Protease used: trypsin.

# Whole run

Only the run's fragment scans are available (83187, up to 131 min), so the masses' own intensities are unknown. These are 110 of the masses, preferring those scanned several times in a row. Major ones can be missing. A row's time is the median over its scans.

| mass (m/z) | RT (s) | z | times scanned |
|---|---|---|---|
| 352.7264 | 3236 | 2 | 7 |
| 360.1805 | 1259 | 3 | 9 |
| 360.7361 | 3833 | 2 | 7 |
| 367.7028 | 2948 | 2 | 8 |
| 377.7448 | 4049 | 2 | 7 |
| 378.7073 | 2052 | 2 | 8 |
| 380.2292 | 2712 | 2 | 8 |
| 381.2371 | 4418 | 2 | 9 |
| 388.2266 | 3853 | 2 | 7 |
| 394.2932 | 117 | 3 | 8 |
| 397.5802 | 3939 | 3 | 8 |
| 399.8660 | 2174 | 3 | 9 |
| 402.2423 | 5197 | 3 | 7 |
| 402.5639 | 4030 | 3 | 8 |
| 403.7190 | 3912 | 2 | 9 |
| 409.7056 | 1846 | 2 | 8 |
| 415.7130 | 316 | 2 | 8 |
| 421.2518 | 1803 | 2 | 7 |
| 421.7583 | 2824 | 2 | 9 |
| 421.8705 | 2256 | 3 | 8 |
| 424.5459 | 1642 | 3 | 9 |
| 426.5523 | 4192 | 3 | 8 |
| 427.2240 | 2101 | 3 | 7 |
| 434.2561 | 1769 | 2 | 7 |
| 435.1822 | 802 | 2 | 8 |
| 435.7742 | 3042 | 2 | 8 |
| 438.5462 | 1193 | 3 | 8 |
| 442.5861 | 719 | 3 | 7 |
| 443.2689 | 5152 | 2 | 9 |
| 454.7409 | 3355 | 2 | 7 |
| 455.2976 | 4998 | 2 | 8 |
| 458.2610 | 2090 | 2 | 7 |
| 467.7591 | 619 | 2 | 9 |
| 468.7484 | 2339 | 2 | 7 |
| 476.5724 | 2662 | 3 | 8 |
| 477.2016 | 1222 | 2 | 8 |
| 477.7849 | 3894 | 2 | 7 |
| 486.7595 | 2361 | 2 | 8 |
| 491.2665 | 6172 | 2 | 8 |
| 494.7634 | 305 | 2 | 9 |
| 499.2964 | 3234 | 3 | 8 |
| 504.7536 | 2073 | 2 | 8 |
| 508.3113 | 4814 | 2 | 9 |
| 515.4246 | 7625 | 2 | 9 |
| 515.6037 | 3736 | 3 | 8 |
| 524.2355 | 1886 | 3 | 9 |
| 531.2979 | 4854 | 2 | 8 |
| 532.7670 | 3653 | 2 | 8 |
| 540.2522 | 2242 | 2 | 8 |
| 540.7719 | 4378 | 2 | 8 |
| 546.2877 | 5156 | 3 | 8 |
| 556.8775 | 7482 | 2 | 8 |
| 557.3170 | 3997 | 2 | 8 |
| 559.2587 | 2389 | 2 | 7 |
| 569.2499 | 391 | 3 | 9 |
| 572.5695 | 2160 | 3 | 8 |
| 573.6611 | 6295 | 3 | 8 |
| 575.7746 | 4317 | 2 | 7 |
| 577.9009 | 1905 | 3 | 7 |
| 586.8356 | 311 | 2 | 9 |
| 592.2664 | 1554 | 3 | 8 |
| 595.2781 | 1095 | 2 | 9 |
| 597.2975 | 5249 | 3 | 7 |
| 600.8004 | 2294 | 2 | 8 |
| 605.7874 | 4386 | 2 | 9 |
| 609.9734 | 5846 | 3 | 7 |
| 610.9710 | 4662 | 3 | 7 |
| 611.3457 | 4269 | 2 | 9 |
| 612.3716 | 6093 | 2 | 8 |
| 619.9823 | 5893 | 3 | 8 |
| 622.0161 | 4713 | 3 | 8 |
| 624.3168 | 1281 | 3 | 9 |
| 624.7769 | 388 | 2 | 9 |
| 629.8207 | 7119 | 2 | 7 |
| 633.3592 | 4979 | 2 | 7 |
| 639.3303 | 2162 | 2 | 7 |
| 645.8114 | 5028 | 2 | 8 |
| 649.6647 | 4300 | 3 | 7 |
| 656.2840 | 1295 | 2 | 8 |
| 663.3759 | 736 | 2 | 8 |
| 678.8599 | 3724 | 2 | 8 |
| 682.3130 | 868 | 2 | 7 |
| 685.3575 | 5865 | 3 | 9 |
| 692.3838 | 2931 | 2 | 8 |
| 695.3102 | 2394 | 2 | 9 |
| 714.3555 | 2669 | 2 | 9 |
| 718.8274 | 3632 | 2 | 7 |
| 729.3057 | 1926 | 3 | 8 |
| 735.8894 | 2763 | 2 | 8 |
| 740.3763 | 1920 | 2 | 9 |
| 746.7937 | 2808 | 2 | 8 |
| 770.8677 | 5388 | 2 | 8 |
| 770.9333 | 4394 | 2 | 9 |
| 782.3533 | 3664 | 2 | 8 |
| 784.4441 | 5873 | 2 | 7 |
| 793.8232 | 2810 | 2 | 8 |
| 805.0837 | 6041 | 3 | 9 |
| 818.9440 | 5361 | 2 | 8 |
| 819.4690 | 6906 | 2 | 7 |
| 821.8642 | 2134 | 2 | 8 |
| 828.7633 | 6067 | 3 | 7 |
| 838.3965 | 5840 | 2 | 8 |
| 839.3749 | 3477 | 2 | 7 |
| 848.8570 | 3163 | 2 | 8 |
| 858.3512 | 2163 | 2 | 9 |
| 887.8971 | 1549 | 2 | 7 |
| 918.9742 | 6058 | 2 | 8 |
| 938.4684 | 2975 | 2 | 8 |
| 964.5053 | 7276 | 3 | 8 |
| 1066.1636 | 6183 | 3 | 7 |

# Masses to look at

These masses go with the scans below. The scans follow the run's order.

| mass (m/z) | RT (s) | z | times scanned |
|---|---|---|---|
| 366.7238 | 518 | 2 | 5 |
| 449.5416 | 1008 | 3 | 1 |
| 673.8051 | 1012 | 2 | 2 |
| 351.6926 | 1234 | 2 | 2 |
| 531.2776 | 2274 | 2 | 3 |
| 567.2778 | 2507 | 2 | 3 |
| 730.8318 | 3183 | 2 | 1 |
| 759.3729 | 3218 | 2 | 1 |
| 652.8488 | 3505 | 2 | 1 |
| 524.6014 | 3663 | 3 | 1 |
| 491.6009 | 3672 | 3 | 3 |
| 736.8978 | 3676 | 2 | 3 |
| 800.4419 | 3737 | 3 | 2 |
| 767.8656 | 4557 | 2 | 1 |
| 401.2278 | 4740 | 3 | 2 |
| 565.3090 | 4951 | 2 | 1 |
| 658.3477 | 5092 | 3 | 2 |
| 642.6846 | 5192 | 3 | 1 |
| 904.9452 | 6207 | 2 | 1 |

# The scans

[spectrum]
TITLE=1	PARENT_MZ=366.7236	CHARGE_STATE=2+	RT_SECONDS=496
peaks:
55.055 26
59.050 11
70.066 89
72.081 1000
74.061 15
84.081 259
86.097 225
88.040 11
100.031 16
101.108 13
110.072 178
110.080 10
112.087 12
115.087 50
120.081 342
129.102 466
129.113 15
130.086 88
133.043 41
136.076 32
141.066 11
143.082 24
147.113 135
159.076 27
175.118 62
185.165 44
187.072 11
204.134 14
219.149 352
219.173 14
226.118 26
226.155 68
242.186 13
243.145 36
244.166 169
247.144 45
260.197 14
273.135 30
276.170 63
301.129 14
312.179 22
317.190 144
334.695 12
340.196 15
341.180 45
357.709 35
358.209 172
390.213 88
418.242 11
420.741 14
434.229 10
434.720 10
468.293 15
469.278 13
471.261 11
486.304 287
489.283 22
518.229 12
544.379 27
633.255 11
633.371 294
Candidate peptides:
#1 KGGFVPK, about even, 40%
#2 other, about even, 60%
Fragment matches:
147.113	y1
244.166	y2
243.145	b3
390.213	b4
489.283	b5
129.102	y1-H2O
130.086	y1-NH3
226.155	y2-H2O
226.118	b3-NH3
101.108	a1
358.209	precursor-NH3(2+)
219.149	int FV-CO
247.144	int FV
70.066	Imm-P
72.081	Imm-V
84.081	Imm-K-NH3
120.081	Imm-F

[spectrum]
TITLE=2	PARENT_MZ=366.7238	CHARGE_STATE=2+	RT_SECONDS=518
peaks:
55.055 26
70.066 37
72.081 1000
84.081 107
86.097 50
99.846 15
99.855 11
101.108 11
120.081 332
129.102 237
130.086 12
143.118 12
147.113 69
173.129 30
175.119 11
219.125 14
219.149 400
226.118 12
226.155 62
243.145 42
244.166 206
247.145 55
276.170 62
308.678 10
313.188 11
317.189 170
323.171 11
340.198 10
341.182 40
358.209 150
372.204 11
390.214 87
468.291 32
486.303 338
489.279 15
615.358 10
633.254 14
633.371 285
Candidate peptides:
#1 KGGFVPK, about even, 55%
#2 other, about even, 45%
Fragment matches:
147.113	y1
244.166	y2
243.145	b3
390.214	b4
489.279	b5
129.102	y1-H2O
130.086	y1-NH3
226.155	y2-H2O
226.118	b3-NH3
372.204	b4-H2O
101.108	a1
358.209	precursor-NH3(2+)
219.149	int FV-CO
247.145	int FV
70.066	Imm-P
72.081	Imm-V
84.081	Imm-K-NH3
120.081	Imm-F

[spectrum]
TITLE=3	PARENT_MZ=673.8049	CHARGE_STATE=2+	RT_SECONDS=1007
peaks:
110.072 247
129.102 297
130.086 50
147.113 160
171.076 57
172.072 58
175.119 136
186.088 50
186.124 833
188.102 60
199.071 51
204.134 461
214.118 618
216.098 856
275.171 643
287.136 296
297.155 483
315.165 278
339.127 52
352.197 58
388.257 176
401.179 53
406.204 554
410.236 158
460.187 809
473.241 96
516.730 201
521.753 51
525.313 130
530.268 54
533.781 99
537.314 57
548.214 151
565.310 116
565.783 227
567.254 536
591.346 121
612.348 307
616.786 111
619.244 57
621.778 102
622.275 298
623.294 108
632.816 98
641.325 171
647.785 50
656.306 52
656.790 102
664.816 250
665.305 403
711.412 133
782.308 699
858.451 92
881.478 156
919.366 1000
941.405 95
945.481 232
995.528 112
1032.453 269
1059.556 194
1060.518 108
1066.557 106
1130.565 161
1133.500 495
Candidate peptides:
#1 NVTLHC[+57.0215]TDGSSR, highly likely, 90%
Fragment matches:
175.119	y1
406.204	y4
622.275	y6
782.308	y7
919.366	y8
460.187	y8(2+)
1032.453	y9
516.730	y9(2+)
1133.500	y10
567.254	y10(2+)
616.786	y11(2+)
214.118	b2
315.165	b3
565.310	b5
941.405	b8
297.155	b3-H2O
410.236	b4-H2O
186.124	a2
537.314	a5
352.197	int TLH
110.072	Imm-H

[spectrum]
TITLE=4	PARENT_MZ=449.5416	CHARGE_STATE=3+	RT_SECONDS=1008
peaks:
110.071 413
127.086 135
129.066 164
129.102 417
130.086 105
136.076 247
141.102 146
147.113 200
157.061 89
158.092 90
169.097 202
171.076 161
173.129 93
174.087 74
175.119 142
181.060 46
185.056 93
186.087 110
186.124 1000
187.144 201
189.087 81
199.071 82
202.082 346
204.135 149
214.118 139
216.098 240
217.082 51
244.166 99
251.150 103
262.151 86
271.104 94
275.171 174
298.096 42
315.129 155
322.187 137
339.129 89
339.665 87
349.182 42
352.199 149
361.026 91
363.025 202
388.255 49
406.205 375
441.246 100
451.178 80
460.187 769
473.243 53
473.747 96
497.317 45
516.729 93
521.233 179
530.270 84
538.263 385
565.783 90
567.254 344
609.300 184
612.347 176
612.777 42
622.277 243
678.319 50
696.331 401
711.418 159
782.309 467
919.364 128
The same neutral mass as scan 3, in a different charge state and at about the same time. Recurring here: that scan's y1, y4, y6, y7, y8, y8(2+), y9(2+) and y10(2+).
Candidate peptides:
#1 NVTLHC[+57.0215]TDGSSR, almost certain, 99%
Fragment matches:
175.119	y1
262.151	y2
349.182	y3
406.205	y4
521.233	y5
622.277	y6
782.309	y7
919.364	y8
460.187	y8(2+)
516.729	y9(2+)
567.254	y10(2+)
214.118	b2
158.092	y1-NH3
451.178	y8-H2O(2+)
186.124	a2
189.087	int TD-CO
199.071	int TD-H2O
217.082	int TD
251.150	int LH
298.096	int HC[+57.0215]
352.199	int TLH
110.071	Imm-H

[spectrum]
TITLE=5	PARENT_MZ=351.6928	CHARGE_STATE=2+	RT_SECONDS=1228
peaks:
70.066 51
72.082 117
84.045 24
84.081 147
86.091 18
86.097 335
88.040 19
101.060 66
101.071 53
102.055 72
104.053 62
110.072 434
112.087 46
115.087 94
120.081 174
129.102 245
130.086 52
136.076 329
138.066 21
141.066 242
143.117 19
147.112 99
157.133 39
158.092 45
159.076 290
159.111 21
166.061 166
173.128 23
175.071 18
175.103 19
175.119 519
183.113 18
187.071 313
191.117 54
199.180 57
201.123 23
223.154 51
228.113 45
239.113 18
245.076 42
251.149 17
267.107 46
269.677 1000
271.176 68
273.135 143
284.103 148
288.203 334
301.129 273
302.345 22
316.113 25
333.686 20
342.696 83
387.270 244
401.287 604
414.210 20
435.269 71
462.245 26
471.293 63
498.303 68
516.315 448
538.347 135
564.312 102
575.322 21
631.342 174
Candidate peptides: unassigned

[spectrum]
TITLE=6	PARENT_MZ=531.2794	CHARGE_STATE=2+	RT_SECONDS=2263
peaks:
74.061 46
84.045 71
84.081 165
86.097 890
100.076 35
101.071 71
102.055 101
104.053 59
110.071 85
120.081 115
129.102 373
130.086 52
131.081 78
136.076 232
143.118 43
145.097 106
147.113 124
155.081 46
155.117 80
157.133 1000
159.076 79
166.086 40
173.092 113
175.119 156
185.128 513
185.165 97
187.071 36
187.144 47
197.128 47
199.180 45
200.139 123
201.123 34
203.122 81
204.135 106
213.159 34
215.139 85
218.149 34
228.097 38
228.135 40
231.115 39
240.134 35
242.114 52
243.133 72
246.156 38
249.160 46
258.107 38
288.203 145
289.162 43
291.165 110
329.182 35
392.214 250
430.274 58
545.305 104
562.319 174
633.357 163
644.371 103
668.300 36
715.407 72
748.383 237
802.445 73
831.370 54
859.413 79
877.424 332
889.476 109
Candidate peptides:
#1 ATSSAVDAIAR, highly likely, 90%
Fragment matches:
175.119	y1
246.156	y2
430.274	y4
545.305	y5
644.371	y6
715.407	y7
802.445	y8
889.476	y9
173.092	b2
155.081	b2-H2O
242.114	b3-H2O
145.097	a2
74.061	Imm-T
86.097	Imm-L/I

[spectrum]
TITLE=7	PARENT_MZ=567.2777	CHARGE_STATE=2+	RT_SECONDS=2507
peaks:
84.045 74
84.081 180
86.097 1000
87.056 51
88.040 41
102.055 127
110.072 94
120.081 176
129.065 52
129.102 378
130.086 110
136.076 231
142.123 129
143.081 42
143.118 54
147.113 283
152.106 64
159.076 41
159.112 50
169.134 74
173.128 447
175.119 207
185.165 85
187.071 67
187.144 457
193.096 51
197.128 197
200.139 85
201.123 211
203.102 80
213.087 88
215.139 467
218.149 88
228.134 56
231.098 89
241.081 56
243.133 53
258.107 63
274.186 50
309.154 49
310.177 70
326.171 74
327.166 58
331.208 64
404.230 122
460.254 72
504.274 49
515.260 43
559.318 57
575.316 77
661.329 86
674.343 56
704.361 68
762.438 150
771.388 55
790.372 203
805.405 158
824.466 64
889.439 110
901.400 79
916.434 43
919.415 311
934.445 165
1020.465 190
Candidate peptides:
#1 ITEEQ[+0.9840]QWAK, about even, 60%
#2 ITEEQQ[+0.9840]WAK, about even, 40%
Fragment matches (top candidate):
147.113	y1
218.149	y2
404.230	y3
661.329	y5
790.372	y6
919.415	y7
1020.465	y8
215.139	b2
129.102	y1-H2O
130.086	y1-NH3
200.139	y2-H2O
201.123	y2-NH3
515.260	y4-NH3
901.400	y7-H2O
197.128	b2-H2O
326.171	b3-H2O
187.144	a2
203.102	int TE-CO
213.087	int TE-H2O
231.098	int TE
258.107	int Q[+0.9840]Q
84.045	Imm-E-H2O
84.081	Imm-K-NH3
86.097	Imm-L/I
102.055	Imm-E

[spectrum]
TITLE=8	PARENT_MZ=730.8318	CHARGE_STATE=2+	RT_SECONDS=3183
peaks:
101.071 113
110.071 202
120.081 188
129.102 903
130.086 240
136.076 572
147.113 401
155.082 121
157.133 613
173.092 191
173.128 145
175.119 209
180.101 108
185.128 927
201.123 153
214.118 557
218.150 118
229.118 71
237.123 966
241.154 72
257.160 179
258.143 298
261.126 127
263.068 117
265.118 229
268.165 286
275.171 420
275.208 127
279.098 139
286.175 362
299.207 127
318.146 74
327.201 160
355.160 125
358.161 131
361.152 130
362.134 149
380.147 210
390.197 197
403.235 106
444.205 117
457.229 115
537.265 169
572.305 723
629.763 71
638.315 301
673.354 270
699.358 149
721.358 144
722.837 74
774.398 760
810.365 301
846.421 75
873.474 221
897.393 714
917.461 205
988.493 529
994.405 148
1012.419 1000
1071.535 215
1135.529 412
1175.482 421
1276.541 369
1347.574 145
Candidate peptides:
#1 LATYDSGDTFDQK, almost certain, 99%
Fragment matches:
147.113	y1
275.171	y2
390.197	y3
537.265	y4
638.315	y5
810.365	y7
897.393	y8
1012.419	y9
1175.482	y10
1276.541	y11
1347.574	y12
185.128	b2
286.175	b3
129.102	y1-H2O
130.086	y1-NH3
257.160	y2-H2O
258.143	y2-NH3
994.405	y9-H2O
629.763	y11-H2O(2+)
268.165	b3-H2O
157.133	a2
155.082	int AT-H2O
173.092	int AT
237.123	int TY-CO
265.118	int TY
279.098	int YD
362.134	int TYD-H2O
380.147	int TYD
101.071	Imm-Q
120.081	Imm-F
136.076	Imm-Y
Apparently also in the isolation window: GGVIM[+15.9949]DVTTPEQAK (2+), giving b3 214.118, y2 218.150, b4 327.201, y5 572.305, y6 673.354, y7 774.398, y9 988.493, y10 1135.529

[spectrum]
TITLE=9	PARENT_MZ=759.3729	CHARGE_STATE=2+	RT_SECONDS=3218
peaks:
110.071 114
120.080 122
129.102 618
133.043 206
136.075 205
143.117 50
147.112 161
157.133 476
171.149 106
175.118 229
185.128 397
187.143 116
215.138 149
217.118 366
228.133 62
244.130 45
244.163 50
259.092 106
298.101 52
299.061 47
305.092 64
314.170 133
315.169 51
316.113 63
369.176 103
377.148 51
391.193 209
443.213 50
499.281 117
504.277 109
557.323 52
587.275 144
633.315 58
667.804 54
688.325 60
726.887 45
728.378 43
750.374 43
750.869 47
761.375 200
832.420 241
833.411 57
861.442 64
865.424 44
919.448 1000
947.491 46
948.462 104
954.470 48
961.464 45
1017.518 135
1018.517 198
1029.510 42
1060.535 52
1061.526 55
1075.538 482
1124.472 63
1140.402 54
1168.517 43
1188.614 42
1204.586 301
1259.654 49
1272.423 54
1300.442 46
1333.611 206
Candidate peptides:
#1 AIEEGVSAQEISER, almost certain, 99%
Fragment matches:
175.118	y1
391.193	y3
504.277	y4
633.315	y5
761.375	y6
832.420	y7
919.448	y8
1018.517	y9
1075.538	y10
1204.586	y11
1333.611	y12
185.128	b2
314.170	b3
443.213	b4
157.133	a2
750.374	precursor-H2O(2+)
750.869	precursor-NH3(2+)
244.130	int GVS
259.092	int EE
298.101	int EEG-H2O
316.113	int EEG

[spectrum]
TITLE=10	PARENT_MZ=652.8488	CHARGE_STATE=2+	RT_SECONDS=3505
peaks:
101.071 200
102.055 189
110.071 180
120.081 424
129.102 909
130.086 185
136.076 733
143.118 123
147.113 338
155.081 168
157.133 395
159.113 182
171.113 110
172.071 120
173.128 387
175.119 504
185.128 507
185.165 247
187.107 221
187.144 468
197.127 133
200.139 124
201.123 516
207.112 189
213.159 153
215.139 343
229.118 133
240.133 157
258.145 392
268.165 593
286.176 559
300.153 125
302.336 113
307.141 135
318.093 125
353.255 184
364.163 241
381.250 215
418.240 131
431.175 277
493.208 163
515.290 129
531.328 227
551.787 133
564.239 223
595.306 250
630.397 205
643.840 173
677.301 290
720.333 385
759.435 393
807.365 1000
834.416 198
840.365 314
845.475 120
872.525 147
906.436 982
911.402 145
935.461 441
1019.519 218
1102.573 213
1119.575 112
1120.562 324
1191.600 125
Candidate peptides:
#1 IATIVSGVAEGC[+57.0215]K, almost certain, 99%
Fragment matches:
147.113	y1
307.141	y2
364.163	y3
493.208	y4
564.239	y5
720.333	y7
807.365	y8
906.436	y9
1019.519	y10
1120.562	y11
1191.600	y12
185.128	b2
286.176	b3
129.102	y1-H2O
130.086	y1-NH3
551.787	y11-H2O(2+)
268.165	b3-H2O
381.250	b4-H2O
157.133	a2
643.840	precursor-H2O(2+)
300.153	int VAE
102.055	Imm-E

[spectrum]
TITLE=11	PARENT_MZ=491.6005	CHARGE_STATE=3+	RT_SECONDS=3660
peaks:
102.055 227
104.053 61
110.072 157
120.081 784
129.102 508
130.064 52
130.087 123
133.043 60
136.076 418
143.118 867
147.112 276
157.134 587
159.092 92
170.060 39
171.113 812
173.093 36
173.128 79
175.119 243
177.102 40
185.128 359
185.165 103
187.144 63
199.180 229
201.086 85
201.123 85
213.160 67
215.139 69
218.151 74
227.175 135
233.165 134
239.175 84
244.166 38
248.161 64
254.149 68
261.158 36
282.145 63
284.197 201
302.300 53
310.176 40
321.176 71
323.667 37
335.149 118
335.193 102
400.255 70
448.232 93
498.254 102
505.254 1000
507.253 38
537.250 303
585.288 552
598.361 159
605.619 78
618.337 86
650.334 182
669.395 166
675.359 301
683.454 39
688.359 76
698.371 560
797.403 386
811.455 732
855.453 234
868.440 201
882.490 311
Candidate peptides:
#1 KAVELGAEGIGLC[+57.0215]R, almost certain, 99%
Fragment matches:
175.119	y1
335.149	y2
448.232	y3
505.254	y4
618.337	y5
675.359	y6
669.395	b7
855.453	b9
102.055	Imm-E
133.043	Imm-C(cam)

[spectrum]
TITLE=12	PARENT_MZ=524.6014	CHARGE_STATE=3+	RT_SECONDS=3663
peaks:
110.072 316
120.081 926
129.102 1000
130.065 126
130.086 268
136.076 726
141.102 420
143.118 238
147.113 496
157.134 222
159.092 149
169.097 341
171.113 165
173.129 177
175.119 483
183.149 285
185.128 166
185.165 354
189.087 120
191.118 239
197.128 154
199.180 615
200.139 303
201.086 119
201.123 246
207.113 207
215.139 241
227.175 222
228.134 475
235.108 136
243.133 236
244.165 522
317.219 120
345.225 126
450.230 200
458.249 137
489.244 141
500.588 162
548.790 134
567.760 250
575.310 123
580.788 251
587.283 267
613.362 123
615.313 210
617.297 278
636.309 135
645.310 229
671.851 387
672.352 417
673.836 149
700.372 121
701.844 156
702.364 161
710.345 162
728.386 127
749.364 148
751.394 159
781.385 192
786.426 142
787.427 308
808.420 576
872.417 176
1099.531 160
Candidate peptides:
#1 APLELAEM[+15.9949]LHSTSR picked at isotope +1, highly likely, 90%
Fragment matches:
175.119	y1
450.230	y4
587.283	y5
700.372	y6
580.788	y10(2+)
645.310	y11(2+)
500.588	y13(3+)
169.097	b2
548.790	y10-CH4SO(2+)
636.309	y11-H2O(2+)
141.102	a2
110.072	Imm-H

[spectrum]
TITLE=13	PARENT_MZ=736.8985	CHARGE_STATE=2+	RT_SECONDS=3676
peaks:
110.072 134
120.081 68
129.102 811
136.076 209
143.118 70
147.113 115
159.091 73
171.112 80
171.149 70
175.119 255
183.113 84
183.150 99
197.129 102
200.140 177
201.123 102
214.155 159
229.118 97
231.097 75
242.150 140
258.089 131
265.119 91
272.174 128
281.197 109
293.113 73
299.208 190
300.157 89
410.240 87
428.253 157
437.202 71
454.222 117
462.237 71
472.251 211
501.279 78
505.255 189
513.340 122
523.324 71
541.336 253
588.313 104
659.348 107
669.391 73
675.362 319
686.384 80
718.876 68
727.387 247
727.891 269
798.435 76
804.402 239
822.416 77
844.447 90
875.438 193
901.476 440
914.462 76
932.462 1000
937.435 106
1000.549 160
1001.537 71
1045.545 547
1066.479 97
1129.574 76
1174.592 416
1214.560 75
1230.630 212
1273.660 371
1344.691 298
Same neutral mass as scan 11, in a different charge state and at about the same time. Recurring here: that scan's b7, y1, y4 and y6.
Candidate peptides:
#1 KAVELGAEGIGLC[+57.0215]R, almost certain, 99%
Fragment matches:
175.119	y1
505.255	y4
675.362	y6
804.402	y7
875.438	y8
932.462	y9
1045.545	y10
1174.592	y11
1273.660	y12
1344.691	y13
200.140	b2
299.208	b3
428.253	b4
541.336	b5
669.391	b7
798.435	b8
914.462	y9-H2O
183.113	b2-NH3
281.197	b3-H2O
410.240	b4-H2O
523.324	b5-H2O
513.340	a5
727.891	precursor-H2O(2+)
143.118	int AV-CO
171.112	int AV
201.123	int VE-CO
229.118	int VE
242.150	int LGA
300.157	int AVE

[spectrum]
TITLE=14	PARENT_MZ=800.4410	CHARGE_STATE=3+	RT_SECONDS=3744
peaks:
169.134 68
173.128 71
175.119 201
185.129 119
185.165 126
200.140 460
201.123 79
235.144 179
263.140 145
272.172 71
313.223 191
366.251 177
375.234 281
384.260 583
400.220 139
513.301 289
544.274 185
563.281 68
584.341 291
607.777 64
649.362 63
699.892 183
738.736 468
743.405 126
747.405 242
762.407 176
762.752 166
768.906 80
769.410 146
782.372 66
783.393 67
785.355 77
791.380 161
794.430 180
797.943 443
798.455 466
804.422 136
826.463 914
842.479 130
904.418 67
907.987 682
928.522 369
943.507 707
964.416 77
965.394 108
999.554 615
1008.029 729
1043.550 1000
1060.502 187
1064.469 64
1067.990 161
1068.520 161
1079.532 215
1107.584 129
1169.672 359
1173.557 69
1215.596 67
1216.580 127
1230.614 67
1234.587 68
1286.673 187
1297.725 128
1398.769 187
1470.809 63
Candidate peptides:
#1 LAKAEAYGPVTQGIAKPVNDLSR picked at isotope +1, almost certain, 99%
Fragment matches:
175.119	y1
375.234	y3
928.522	y8
999.554	y9
1169.672	y11
1297.725	y12
649.362	y12(2+)
1398.769	y13
699.892	y13(2+)
797.943	y15(2+)
826.463	y16(2+)
907.987	y17(2+)
943.507	y18(2+)
1008.029	y19(2+)
1043.550	y20(2+)
1107.584	y21(2+)
738.736	y21(3+)
185.129	b2
313.223	b3
384.260	b4
513.301	b5
584.341	b6
747.405	b7
804.422	b8
1286.673	b13
1470.809	b15
783.393	y7-NH3
366.251	b4-H2O
794.430	precursor-NH3(3+)
173.128	int VT-CO
200.140	int AK
201.123	int VT
400.220	int AKAE

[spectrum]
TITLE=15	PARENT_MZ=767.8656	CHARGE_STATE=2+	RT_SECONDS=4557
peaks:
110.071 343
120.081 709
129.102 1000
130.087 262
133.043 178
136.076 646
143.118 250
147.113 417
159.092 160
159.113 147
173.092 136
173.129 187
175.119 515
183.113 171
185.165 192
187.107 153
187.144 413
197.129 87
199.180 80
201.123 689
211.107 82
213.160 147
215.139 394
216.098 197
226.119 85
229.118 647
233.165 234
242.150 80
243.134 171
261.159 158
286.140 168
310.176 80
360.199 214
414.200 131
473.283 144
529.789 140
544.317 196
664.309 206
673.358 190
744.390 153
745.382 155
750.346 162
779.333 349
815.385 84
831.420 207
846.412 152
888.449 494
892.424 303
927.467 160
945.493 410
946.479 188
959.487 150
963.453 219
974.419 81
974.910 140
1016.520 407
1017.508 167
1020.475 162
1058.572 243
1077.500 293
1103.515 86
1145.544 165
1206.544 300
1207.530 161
Candidate peptides:
#1 EVVENALDSC[+57.0215]LER picked at isotope +1, almost certain, 99%
Fragment matches:
175.119	y1
664.309	y5
779.333	y6
892.424	y7
963.453	y8
1077.500	y9
1206.544	y10
229.118	b2
211.107	b2-H2O
310.176	b3-H2O
201.123	a2
414.200	int VENA
133.043	Imm-C(cam)

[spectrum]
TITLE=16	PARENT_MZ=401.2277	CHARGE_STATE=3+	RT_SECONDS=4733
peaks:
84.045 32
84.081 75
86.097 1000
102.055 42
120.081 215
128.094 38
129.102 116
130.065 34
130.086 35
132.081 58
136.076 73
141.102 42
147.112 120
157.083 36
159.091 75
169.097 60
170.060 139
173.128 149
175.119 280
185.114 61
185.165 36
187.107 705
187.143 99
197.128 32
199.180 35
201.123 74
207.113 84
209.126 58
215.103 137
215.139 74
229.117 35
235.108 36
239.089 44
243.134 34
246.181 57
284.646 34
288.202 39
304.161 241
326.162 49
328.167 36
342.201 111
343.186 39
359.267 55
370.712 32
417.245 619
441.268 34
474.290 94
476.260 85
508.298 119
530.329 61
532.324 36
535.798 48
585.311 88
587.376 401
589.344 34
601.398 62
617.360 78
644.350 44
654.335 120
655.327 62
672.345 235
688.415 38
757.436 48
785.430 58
Candidate peptides:
#1 WRLESIIER, almost certain, 99%
Fragment matches:
175.119	y1
304.161	y2
417.245	y3
209.126	y3(2+)
530.329	y4
617.360	y5
508.298	y8(2+)
343.186	b2
585.311	b4
672.345	b5
785.430	b6
326.162	b2-NH3
284.646	b4-NH3(2+)
654.335	b5-H2O
644.350	a5
757.436	a6
173.128	int SI-CO
201.123	int SI
215.139	int LE-CO
243.134	int LE
84.045	Imm-E-H2O
86.097	Imm-L/I
102.055	Imm-E
159.091	Imm-W

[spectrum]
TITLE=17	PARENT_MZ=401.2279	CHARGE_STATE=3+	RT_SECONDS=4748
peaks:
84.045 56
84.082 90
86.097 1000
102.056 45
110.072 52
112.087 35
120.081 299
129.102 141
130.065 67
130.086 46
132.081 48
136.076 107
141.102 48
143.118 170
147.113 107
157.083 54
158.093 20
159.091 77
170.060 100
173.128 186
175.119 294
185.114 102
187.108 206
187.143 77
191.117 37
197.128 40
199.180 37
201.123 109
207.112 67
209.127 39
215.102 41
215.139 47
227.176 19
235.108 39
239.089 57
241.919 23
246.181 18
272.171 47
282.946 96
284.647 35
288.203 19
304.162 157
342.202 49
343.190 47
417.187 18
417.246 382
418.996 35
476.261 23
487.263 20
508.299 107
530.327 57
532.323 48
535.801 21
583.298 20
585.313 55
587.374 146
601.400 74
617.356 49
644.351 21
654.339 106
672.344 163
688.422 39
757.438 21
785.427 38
Same precursor as scan 16 and at about the same time. Recurring here: scan 16's b6, y1, y2, y3, y3(2+), y4, y5 and y8(2+).
Candidate peptides:
#1 WRLESIIER, almost certain, 99%
Fragment matches:
175.119	y1
304.162	y2
417.246	y3
209.127	y3(2+)
530.327	y4
617.356	y5
508.299	y8(2+)
343.190	b2
585.313	b4
672.344	b5
785.427	b6
158.093	y1-NH3
284.647	b4-NH3(2+)
654.339	b5-H2O
644.351	a5
757.438	a6
173.128	int SI-CO
199.180	int II-CO
201.123	int SI
227.176	int II
84.045	Imm-E-H2O
86.097	Imm-L/I
102.056	Imm-E
112.087	Imm-R-NH3
159.091	Imm-W

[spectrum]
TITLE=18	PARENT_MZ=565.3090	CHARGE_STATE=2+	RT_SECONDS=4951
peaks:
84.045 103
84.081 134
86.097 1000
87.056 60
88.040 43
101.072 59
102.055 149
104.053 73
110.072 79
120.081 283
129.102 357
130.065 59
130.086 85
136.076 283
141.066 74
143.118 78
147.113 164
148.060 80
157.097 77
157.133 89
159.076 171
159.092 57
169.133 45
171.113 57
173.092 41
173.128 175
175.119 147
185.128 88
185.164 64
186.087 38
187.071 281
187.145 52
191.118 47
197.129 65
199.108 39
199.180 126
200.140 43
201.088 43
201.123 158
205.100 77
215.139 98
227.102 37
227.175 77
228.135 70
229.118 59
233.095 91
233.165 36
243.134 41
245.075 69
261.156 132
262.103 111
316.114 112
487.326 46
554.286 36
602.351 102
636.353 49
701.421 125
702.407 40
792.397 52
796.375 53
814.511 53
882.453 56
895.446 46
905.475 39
Candidate peptides:
#1 GEEIVDLINK, almost certain, 99%
Fragment matches:
147.113	y1
261.156	y2
487.326	y4
602.351	y5
701.421	y6
814.511	y7
187.071	b2
316.114	b3
129.102	y1-H2O
130.086	y1-NH3
159.076	a2
84.045	Imm-E-H2O
84.081	Imm-K-NH3
86.097	Imm-L/I
87.056	Imm-N
88.040	Imm-D
102.055	Imm-E

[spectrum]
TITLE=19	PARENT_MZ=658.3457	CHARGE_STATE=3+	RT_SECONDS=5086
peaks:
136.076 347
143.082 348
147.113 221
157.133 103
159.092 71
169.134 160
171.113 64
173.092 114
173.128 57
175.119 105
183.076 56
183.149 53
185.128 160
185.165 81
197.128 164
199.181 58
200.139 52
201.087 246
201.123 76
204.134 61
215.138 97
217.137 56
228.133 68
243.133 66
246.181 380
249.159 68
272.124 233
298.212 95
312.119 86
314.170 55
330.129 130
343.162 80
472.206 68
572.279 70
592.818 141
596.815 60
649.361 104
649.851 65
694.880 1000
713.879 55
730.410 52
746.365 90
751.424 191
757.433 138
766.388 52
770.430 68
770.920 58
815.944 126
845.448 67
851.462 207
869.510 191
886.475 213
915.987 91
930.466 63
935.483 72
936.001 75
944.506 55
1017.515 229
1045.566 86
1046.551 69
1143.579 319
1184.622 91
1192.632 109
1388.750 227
Candidate peptides:
#1 AAEAEIPVFTVDRNVDVK, highly likely, 90%
Fragment matches:
147.113	y1
246.181	y2
845.448	y7
1045.566	y9
1192.632	y10
596.815	y10(2+)
1388.750	y12
694.880	y12(2+)
751.424	y13(2+)
815.944	y14(2+)
851.462	y15(2+)
915.987	y16(2+)
143.082	b2
272.124	b3
343.162	b4
472.206	b5
169.134	int PV-CO
173.092	int AE-CO
173.128	int TV-CO
183.076	int AE-H2O
197.128	int PV
201.087	int AE
201.123	int TV
215.138	int EI-CO
243.133	int EI
312.119	int EAE-H2O
314.170	int AEI
330.129	int EAE

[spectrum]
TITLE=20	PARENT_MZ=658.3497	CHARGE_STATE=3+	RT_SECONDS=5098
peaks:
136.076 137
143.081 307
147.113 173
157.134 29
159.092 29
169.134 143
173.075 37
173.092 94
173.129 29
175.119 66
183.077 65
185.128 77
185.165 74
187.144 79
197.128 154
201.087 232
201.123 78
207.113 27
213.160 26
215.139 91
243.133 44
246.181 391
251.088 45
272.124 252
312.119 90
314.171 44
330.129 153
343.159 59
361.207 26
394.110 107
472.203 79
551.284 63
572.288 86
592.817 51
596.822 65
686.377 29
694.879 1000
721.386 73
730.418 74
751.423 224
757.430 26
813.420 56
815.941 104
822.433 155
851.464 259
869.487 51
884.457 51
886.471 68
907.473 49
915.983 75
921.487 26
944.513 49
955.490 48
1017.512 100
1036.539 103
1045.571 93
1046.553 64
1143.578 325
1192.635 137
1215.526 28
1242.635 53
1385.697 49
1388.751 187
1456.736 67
Same precursor as scan 19 and at about the same time. Shared peaks include that scan's y10, y10(2+), y12, y12(2+), y13(2+), y14(2+), y15(2+) and y16(2+).
Candidate peptides:
#1 AAEAEIPVFTVDRNVDVK, almost certain, 99%
Fragment matches:
147.113	y1
246.181	y2
361.207	y3
730.418	y6
944.513	y8
1045.571	y9
1192.635	y10
596.822	y10(2+)
1388.751	y12
694.879	y12(2+)
751.423	y13(2+)
815.941	y14(2+)
851.464	y15(2+)
915.983	y16(2+)
143.081	b2
272.124	b3
343.159	b4
472.203	b5
907.473	y16-NH3(2+)
169.134	int PV-CO
173.092	int AE-CO
173.129	int TV-CO
183.077	int AE-H2O
197.128	int PV
201.087	int AE
201.123	int TV
215.139	int EI-CO
243.133	int EI
312.119	int EAE-H2O
314.171	int AEI
330.129	int EAE

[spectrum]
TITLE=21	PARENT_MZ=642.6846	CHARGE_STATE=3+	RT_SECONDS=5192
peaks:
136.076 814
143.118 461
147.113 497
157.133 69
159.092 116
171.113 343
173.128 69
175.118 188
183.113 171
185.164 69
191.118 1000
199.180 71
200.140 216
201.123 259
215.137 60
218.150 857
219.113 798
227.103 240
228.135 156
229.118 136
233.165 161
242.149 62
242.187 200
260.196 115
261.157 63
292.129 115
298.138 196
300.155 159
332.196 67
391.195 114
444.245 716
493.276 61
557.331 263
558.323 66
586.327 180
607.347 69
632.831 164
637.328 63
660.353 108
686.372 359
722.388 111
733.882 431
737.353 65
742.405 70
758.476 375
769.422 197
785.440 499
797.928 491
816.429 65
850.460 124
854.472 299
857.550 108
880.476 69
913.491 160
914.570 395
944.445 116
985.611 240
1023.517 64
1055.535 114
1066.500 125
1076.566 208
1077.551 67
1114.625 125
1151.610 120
Candidate peptides:
#1 AFLKFDKYQVELPEAK, almost certain, 99%
Fragment matches:
147.113	y1
218.150	y2
444.245	y4
557.331	y5
686.372	y6
785.440	y7
913.491	y8
1076.566	y9
660.353	y11(2+)
733.882	y12(2+)
797.928	y13(2+)
854.472	y14(2+)
219.113	b2
332.196	b3
722.388	b6
200.140	y2-H2O
201.123	y2-NH3
191.118	a2
227.103	int PE
228.135	int QV
229.118	int VE
242.187	int LK
292.129	int YQ
298.138	int PEA
391.195	int KFD
136.076	Imm-Y

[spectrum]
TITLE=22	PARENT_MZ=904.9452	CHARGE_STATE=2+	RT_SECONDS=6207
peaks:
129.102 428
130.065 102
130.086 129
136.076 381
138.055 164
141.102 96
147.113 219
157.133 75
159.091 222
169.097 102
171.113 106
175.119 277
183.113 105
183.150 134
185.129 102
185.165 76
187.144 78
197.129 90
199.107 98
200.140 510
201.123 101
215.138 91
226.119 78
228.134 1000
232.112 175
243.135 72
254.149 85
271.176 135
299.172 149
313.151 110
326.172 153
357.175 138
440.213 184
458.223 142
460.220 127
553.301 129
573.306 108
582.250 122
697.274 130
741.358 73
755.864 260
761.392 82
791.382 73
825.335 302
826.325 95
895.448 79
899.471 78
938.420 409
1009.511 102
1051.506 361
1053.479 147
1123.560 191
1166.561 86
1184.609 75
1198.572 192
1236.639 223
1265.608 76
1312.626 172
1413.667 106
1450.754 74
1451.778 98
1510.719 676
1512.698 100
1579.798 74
Candidate peptides:
#1 GGLAPTNFLIQDEYDR, almost certain, 99%
Fragment matches:
175.119	y1
582.250	y4
697.274	y5
825.335	y6
938.420	y7
1051.506	y8
1198.572	y9
1312.626	y10
1413.667	y11
1510.719	y12
755.864	y12(2+)
791.382	y13(2+)
228.134	b3
299.172	b4
741.358	b8-NH3
200.140	a3
271.176	a4
141.102	int AP-CO
157.133	int LA-CO
169.097	int AP
171.113	int GL
185.129	int LA
199.107	int PT
313.151	int PTN
357.175	int IQD
460.220	int PTNF
573.306	int PTNFL
136.076	Imm-Y

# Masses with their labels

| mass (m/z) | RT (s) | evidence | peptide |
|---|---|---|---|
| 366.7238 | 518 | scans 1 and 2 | KGGFVPK (uncertain) |
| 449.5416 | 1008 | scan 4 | NVTLHC[+57.0215]TDGSSR |
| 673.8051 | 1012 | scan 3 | NVTLHC[+57.0215]TDGSSR |
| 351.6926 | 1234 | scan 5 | not assigned |
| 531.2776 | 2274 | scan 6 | ATSSAVDAIAR |
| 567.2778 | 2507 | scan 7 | ITEEQ[+0.9840]QWAK (site uncertain) |
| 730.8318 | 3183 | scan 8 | LATYDSGDTFDQK |
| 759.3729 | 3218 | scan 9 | AIEEGVSAQEISER |
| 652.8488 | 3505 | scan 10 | IATIVSGVAEGC[+57.0215]K |
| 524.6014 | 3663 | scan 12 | APLELAEM[+15.9949]LHSTSR picked at isotope +1 |
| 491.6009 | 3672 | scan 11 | KAVELGAEGIGLC[+57.0215]R |
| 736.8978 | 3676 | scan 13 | KAVELGAEGIGLC[+57.0215]R |
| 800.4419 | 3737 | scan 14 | LAKAEAYGPVTQGIAKPVNDLSR picked at isotope +1 |
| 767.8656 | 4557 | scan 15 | EVVENALDSC[+57.0215]LER picked at isotope +1 |
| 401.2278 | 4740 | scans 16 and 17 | WRLESIIER |
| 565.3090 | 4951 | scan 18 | GEEIVDLINK |
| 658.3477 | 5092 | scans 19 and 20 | AAEAEIPVFTVDRNVDVK |
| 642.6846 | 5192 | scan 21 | AFLKFDKYQVELPEAK |
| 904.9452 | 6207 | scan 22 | GGLAPTNFLIQDEYDR |